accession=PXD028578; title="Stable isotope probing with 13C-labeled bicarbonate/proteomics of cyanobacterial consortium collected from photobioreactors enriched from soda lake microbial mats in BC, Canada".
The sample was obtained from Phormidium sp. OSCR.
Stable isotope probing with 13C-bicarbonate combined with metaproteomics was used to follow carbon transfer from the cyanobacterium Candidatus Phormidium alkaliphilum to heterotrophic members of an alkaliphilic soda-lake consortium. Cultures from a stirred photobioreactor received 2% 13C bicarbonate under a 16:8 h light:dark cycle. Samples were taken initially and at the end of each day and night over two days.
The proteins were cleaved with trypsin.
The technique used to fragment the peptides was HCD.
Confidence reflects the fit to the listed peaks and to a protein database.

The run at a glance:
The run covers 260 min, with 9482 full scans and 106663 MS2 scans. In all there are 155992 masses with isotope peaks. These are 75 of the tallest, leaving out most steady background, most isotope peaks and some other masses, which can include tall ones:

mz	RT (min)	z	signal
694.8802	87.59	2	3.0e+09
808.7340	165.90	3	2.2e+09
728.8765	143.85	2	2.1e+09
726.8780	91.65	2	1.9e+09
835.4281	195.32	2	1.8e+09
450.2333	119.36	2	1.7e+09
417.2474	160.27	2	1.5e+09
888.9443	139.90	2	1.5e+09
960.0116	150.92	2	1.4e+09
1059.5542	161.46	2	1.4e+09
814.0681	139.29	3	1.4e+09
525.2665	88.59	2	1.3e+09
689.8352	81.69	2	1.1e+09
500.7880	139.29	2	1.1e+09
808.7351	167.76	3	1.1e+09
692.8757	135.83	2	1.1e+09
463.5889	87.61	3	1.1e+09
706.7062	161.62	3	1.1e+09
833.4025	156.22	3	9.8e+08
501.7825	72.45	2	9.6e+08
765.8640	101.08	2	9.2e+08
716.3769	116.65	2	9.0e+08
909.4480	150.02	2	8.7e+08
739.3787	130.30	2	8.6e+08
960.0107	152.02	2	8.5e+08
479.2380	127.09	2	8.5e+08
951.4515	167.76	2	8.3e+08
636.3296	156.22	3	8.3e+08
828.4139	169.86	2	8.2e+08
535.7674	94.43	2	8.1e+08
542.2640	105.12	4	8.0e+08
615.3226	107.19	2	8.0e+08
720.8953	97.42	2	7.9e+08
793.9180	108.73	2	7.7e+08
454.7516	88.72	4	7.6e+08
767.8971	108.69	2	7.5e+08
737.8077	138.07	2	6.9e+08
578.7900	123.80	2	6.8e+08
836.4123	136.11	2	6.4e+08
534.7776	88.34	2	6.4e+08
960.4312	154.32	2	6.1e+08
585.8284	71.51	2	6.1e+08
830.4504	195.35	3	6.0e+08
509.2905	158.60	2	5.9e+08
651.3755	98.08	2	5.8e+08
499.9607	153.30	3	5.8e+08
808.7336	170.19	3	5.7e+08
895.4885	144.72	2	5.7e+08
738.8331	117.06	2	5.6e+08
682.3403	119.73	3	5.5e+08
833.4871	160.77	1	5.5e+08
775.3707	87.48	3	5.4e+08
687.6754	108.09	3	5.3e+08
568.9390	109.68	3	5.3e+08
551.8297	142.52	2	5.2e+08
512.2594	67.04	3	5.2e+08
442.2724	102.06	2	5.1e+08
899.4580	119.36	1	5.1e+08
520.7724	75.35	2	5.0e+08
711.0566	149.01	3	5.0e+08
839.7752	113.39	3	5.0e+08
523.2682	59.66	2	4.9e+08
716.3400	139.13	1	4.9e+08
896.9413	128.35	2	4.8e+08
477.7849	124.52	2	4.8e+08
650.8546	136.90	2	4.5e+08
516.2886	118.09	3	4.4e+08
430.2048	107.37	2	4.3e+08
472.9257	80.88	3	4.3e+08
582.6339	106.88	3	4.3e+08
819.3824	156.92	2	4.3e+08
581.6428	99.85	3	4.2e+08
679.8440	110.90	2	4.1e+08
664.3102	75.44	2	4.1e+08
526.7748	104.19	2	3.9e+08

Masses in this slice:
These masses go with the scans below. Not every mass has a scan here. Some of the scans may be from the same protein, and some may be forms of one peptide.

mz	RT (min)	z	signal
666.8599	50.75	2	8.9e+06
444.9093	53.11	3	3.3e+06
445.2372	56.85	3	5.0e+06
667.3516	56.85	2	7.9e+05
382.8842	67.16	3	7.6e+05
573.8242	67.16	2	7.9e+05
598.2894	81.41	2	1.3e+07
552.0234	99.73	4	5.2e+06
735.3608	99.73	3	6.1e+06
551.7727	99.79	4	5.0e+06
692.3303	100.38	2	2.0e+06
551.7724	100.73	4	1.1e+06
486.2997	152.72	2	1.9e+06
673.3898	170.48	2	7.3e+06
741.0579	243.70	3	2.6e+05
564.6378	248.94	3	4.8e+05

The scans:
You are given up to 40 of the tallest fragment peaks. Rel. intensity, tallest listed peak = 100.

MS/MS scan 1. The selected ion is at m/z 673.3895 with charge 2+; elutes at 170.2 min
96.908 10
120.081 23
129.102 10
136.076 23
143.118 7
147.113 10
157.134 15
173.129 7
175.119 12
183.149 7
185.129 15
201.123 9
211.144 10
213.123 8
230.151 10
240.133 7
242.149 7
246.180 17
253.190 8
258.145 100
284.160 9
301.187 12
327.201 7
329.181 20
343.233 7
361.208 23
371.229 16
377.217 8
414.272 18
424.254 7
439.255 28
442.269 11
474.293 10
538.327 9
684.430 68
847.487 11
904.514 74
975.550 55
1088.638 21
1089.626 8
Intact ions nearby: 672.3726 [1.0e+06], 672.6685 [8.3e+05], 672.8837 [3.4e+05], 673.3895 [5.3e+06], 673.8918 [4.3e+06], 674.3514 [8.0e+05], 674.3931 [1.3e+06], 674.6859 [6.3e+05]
Best candidate: SGILAGYPLIDVK
Conf.: very strong, 99%
Peaks accounted for:
129.10: y_1-H2O
136.08: immonium Y
147.11: y_1
157.13: int. LA-CO
183.15: int. PL-CO
185.13: int. LA
211.14: int. PL
230.15: a_3
240.13: b_3-H2O
242.15: int. LAG
246.18: y_2
258.15: b_3
343.23: a_4
361.21: y_3
371.23: b_4
414.27: a_5
424.25: y_7++
439.26: int. PLID
442.27: b_5
474.29: y_4
538.33: int. PLIDV
684.43: y_6
847.49: y_7
904.51: y_8
975.55: y_9
1088.64: y_10

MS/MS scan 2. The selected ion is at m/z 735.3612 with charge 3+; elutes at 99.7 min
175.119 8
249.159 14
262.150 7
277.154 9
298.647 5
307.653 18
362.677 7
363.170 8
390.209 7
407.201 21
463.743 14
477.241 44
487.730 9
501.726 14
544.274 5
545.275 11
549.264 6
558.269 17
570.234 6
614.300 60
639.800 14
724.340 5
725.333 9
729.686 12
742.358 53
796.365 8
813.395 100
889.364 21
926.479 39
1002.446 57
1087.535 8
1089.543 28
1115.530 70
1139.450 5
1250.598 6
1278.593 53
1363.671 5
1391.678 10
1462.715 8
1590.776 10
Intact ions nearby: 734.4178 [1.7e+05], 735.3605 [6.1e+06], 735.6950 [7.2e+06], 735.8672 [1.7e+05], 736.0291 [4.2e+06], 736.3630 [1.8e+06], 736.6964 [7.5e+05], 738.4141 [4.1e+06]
Best candidate: SSQADRDELLYIAQHSQSR
Conf.: very strong, 99%
Peaks accounted for:
175.12: y_1
249.16: int. LY-CO
262.15: y_2
277.15: int. LY
298.65: y_5-H2O++
307.65: y_5++
362.68: y_6-H2O++
363.17: y_6-NH3++
390.21: y_3
407.20: y_7++
463.74: y_8++
477.24: y_4
501.73: b_9++
545.28: y_9++
549.26: b_10-H2O++
558.27: b_10++
614.30: y_5
639.80: b_11++
725.33: y_6-NH3
729.69: p-NH3+++
742.36: y_6
796.37: y_7-NH3
813.40: y_7
889.36: b_8
926.48: y_8
1002.45: b_9
1087.54: a_10
1089.54: y_9
1115.53: b_10
1250.60: a_11
1278.59: b_11
1391.68: b_12
1462.72: b_13
1590.78: b_14

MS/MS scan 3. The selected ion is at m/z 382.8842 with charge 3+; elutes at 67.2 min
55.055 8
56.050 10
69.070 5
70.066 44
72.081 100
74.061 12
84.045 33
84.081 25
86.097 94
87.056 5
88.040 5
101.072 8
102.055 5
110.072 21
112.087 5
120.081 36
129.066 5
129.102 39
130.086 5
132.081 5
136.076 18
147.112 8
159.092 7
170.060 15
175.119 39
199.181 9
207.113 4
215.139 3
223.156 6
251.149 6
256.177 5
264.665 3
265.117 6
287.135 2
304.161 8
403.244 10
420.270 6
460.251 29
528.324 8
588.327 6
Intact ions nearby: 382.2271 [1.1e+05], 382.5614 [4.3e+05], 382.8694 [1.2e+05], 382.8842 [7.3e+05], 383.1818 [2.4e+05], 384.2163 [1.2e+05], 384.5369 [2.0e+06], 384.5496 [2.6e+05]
Best candidate: RVFQGVGVER
Conf.: very strong, 99%
Peaks accounted for:
72.08: immonium V
84.05: immonium E-H2O
101.07: immonium Q
102.06: immonium E
112.09: immonium R-NH3
120.08: b_2-NH3++
175.12: y_1
256.18: b_2
287.14: y_2-NH3
304.16: y_2
403.24: b_3
460.25: y_4
588.33: b_5

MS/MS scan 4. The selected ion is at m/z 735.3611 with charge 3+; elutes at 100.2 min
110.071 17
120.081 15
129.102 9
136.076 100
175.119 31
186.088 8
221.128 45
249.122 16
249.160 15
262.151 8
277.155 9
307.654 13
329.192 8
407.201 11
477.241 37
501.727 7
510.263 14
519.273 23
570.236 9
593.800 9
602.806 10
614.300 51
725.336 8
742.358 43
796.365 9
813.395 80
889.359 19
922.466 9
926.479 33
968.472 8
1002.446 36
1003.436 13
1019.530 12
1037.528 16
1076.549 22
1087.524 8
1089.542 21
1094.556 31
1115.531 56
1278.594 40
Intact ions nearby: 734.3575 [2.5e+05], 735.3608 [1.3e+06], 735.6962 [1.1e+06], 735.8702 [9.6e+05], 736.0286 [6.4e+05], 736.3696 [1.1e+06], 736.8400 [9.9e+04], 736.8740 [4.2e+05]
The same precursor as scan 2. The peaks in common include that scan's y_4, y_5, y_5++, y_6, y_7, y_7++, y_8 and y_9.
Best candidate: SSQADRDELLYIAQHSQSR
Conf.: very strong, 99%
Peaks accounted for:
110.07: immonium H
136.08: immonium Y
175.12: y_1
249.16: int. LY-CO
262.15: y_2
277.16: int. LY
307.65: y_5++
407.20: y_7++
477.24: y_4
501.73: b_9++
614.30: y_5
725.34: y_6-NH3
742.36: y_6
796.37: y_7-NH3
813.40: y_7
889.36: b_8
926.48: y_8
1002.45: b_9
1089.54: y_9
1115.53: b_10
1278.59: b_11

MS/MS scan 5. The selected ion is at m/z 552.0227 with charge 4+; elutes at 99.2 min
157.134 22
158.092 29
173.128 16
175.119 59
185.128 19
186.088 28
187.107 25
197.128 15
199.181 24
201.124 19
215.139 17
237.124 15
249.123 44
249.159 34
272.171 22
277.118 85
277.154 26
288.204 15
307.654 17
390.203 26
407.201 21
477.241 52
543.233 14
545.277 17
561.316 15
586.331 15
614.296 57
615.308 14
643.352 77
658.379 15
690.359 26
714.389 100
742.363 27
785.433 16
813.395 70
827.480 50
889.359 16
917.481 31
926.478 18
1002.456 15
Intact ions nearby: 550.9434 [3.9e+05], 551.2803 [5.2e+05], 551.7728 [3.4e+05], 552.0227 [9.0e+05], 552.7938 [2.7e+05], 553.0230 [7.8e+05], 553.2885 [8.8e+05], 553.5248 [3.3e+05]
Best candidate: SSQADRDELLYIAQHSQSR at M+1
Conf.: very strong, 99%
Peaks accounted for:
158.09: y_1-NH3
175.12: y_1
307.65: y_5++
390.20: y_3
407.20: y_7++
477.24: y_4
545.28: y_9++
614.30: y_5
742.36: y_6
813.40: y_7
889.36: b_8
926.48: y_8
1002.46: b_9

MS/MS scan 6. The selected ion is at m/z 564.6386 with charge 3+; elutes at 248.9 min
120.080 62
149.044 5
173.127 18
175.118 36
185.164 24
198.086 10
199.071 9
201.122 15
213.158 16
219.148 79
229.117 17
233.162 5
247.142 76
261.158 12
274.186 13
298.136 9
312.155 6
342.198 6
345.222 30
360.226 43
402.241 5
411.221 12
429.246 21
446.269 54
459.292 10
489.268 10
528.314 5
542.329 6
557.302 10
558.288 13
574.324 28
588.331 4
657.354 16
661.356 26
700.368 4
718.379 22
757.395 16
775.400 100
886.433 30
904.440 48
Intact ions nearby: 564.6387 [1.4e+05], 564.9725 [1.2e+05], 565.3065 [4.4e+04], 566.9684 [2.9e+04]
Best candidate: unassigned

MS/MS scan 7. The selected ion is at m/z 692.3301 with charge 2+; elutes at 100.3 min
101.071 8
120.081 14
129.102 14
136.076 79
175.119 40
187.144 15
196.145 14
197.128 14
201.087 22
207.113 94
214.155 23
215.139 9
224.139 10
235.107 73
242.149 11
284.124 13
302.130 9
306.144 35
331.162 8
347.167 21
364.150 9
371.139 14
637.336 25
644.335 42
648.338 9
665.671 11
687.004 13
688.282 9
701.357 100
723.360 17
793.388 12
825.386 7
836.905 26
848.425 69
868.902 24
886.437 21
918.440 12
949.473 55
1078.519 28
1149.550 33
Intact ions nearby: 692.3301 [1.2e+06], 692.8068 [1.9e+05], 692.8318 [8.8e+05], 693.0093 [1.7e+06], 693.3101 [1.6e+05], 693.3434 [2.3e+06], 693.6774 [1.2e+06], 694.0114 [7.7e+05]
Best candidate: AYAETFGPTVGDR
Conf.: very strong, 99%
Peaks accounted for:
120.08: immonium F
136.08: immonium Y
175.12: y_1
201.09: int. AE
207.11: a_2
235.11: b_2
306.14: b_3
347.17: y_3
364.15: int. YAE
644.34: y_6
701.36: y_7
848.43: y_8
949.47: y_9
1078.52: y_10
1149.55: y_11

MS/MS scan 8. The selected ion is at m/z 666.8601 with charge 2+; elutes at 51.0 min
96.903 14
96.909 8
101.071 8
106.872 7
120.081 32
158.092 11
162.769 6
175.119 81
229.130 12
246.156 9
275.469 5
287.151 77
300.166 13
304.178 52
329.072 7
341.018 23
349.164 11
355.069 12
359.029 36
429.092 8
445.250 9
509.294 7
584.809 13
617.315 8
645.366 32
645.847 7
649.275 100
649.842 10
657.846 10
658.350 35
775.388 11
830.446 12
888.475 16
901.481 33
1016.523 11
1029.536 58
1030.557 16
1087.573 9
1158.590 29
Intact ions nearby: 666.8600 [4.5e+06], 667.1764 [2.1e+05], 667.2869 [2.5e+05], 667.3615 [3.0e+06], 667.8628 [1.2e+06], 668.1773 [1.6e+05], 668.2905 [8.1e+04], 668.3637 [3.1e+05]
Best candidate: FRQANASLQAAR
Conf.: very strong, 99%
Peaks accounted for:
101.07: immonium Q
120.08: immonium F
158.09: y_1-NH3
175.12: y_1
229.13: y_2-NH3
246.16: y_2
287.15: b_2-NH3
300.17: y_3-NH3
304.18: b_2
445.25: y_4
584.81: y_11-NH3++
617.32: b_5
645.37: y_6
657.85: p-H2O++
658.35: p-NH3++
775.39: b_7
830.45: y_8
888.48: b_8
901.48: y_9
1016.52: b_9
1029.54: y_10
1087.57: b_10
1158.59: b_11

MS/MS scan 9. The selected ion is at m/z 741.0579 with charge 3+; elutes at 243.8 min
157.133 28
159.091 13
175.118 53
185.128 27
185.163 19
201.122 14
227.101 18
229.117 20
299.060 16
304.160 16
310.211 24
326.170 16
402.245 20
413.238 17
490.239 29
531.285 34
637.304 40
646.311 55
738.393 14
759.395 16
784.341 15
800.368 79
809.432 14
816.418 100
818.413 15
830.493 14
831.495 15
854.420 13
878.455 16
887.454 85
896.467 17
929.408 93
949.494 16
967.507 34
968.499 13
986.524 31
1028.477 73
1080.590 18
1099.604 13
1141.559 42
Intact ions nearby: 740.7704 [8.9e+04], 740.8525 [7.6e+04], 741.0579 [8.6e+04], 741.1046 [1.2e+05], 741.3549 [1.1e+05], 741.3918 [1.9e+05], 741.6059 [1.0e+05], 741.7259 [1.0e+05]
Best candidate: LALDPEVASAILVEYFWER
Conf.: very strong, 99%
Peaks accounted for:
157.13: a_2
159.09: immonium W
175.12: y_1
185.13: b_2
201.12: int. LD-CO
227.10: int. PE
229.12: int. LD
304.16: y_2
326.17: int. LDP
413.24: b_4
490.24: y_3
637.30: y_4
738.39: b_7
800.37: y_5
809.43: b_8
878.46: b_9-H2O
896.47: b_9
929.41: y_6
949.49: b_10-H2O
967.51: b_10
1028.48: y_7
1080.59: b_11
1141.56: y_8

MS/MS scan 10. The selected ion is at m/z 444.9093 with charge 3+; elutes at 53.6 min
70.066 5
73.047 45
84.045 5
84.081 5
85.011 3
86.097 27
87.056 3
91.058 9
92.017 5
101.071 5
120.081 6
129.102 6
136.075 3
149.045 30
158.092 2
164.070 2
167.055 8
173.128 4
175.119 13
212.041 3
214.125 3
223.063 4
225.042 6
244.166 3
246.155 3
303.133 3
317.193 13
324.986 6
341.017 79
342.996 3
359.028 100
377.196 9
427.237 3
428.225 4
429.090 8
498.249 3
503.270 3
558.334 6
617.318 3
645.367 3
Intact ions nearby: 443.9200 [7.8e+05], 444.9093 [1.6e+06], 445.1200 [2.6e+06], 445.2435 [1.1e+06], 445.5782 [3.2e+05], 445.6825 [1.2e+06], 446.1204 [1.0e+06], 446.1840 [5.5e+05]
Same neutral mass as scan 8, at another charge, but 3 min later. Shared peaks include that scan's b_5, y_1, y_2 and y_6.
Best candidate: FRQANASLQAAR
Conf.: very strong, 99%
Peaks accounted for:
84.05: immonium Q-NH3
86.10: immonium L/I
87.06: immonium N
101.07: immonium Q
120.08: immonium F
158.09: y_1-NH3
175.12: y_1
246.16: y_2
317.19: y_3
428.23: y_4-NH3
503.27: b_4
558.33: y_5
617.32: b_5
645.37: y_6

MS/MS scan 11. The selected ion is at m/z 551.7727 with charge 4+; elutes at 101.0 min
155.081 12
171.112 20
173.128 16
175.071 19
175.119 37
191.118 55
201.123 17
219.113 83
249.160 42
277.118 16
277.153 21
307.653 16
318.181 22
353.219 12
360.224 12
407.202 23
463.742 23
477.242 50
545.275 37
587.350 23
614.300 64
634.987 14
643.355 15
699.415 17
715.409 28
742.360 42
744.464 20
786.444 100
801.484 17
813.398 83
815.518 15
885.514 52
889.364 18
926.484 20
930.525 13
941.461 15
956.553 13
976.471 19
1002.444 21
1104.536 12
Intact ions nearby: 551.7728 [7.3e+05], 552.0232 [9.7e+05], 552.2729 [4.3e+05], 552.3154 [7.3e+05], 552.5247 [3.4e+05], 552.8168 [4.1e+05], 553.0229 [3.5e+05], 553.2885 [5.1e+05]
Same neutral mass as scan 2, at another charge. Recurring here: scan 2's y_5, y_5++, y_6, y_7, y_7++, y_8, y_8++ and y_9++.
Best candidate: SSQADRDELLYIAQHSQSR
Conf.: very strong, 99%
Peaks accounted for:
175.07: b_2
175.12: y_1
307.65: y_5++
407.20: y_7++
463.74: y_8++
477.24: y_4
545.28: y_9++
614.30: y_5
742.36: y_6
813.40: y_7
889.36: b_8
926.48: y_8
1002.44: b_9

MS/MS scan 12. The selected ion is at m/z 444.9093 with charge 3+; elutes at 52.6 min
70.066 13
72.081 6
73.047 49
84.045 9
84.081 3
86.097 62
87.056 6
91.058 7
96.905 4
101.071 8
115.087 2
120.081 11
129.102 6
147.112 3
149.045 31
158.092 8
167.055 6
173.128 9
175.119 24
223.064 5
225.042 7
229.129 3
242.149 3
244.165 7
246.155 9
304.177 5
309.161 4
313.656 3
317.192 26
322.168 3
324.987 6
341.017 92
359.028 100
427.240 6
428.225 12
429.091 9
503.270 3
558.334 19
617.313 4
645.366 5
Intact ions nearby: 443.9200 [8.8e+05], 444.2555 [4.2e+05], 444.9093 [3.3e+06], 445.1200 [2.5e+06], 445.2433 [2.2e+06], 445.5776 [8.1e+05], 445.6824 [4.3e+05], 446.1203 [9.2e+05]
Same precursor as scan 10. Recurring here: scan 10's b_4, b_5, y_1, y_2, y_3, y_5 and y_6.
Best candidate: FRQANASLQAAR
Conf.: very strong, 99%
Peaks accounted for:
84.05: immonium Q-NH3
86.10: immonium L/I
87.06: immonium N
101.07: immonium Q
120.08: immonium F
158.09: y_1-NH3
175.12: y_1
229.13: y_2-NH3
246.16: y_2
304.18: b_2
309.16: b_5++
317.19: y_3
427.24: y_4-H2O
428.23: y_4-NH3
503.27: b_4
558.33: y_5
617.31: b_5
645.37: y_6

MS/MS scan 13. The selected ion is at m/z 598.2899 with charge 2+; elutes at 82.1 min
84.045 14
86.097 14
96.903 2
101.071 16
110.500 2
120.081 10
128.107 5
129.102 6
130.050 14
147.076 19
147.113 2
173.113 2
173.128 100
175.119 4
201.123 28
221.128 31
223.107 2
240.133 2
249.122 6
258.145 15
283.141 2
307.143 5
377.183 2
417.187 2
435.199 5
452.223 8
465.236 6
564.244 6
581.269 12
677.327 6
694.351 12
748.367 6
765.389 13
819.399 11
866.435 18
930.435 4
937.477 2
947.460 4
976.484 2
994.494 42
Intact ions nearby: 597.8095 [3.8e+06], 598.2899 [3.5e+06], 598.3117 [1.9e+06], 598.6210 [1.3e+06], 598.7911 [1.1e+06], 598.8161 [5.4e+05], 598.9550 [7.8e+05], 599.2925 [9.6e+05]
Best candidate: TFQAALEQC[+57.0215]K
Conf.: very strong, 99%
Peaks accounted for:
84.05: immonium E-H2O
86.10: immonium L/I
101.07: immonium Q
120.08: immonium F
129.10: y_1-H2O
147.11: y_1
221.13: a_2
249.12: b_2
307.14: y_2
377.18: b_3
417.19: y_3-H2O
435.20: y_3
564.24: y_4
677.33: y_5
748.37: y_6
819.40: y_7
930.44: y_8-NH3
947.46: y_8

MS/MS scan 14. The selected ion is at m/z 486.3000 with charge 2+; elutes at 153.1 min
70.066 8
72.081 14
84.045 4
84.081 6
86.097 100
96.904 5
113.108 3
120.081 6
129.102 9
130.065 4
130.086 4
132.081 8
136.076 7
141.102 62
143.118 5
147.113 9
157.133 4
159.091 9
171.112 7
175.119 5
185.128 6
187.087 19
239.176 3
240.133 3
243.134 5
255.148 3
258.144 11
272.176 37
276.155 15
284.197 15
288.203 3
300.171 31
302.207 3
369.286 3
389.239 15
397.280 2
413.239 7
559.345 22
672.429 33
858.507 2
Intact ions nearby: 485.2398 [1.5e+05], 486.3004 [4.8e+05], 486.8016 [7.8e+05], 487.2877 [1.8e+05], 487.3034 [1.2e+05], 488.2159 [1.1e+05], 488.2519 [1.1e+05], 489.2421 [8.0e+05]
Best candidate: LLGWLISGI
Conf.: moderate, 75%
Peaks accounted for:
86.10: immonium L/I
159.09: immonium W
171.11: y_2-H2O
258.14: y_3-H2O
276.16: y_3
284.20: b_3
389.24: y_4
858.51: y_8

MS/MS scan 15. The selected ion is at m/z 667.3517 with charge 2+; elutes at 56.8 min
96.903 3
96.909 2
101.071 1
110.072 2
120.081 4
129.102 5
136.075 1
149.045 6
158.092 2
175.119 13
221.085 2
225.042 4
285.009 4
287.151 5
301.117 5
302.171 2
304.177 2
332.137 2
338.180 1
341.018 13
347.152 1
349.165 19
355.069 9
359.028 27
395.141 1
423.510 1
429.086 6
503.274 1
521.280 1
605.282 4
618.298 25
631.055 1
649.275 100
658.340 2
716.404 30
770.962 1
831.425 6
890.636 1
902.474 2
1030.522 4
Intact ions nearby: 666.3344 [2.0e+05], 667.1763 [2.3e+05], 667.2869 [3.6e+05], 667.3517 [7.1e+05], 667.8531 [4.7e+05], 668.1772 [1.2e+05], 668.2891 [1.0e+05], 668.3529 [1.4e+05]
Against scan 10, the neutral mass is about 0.98 Da heavier. Shared peaks include that scan's b_4 and y_1. Moved by the same mass: that scan's b_5 to 618.30.
Best candidate: FRQAN[+0.9840]ASLQAAR
Conf.: strong, 90%
Peaks accounted for:
101.07: immonium Q
120.08: immonium F
158.09: y_1-NH3
175.12: y_1
287.15: b_2-NH3
304.18: b_2
503.27: b_4
618.30: b_5
658.34: p-H2O++
716.40: y_7
831.43: y_8
902.47: y_9
1030.52: y_10

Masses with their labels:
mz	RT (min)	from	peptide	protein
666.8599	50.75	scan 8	FRQANASLQAAR	-
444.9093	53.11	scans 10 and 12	FRQANASLQAAR	-
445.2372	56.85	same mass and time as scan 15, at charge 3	FRQAN[+0.9840]ASLQAAR	-
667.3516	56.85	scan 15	FRQAN[+0.9840]ASLQAAR	-
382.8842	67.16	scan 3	RVFQGVGVER	-
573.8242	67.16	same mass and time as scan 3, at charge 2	RVFQGVGVER	-
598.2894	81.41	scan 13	TFQAALEQC[+57.0215]K	-
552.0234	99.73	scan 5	SSQADRDELLYIAQHSQSR at M+1	-
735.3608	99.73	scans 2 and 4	SSQADRDELLYIAQHSQSR	-
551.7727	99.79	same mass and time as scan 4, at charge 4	SSQADRDELLYIAQHSQSR	-
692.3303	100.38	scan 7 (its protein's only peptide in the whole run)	AYAETFGPTVGDR	ureC (rests on one peptide)
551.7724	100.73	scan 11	SSQADRDELLYIAQHSQSR	-
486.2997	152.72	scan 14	LLGWLISGI (uncertain)	-
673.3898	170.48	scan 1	SGILAGYPLIDVK	-
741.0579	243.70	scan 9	LALDPEVASAILVEYFWER	-
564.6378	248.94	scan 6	unassigned	-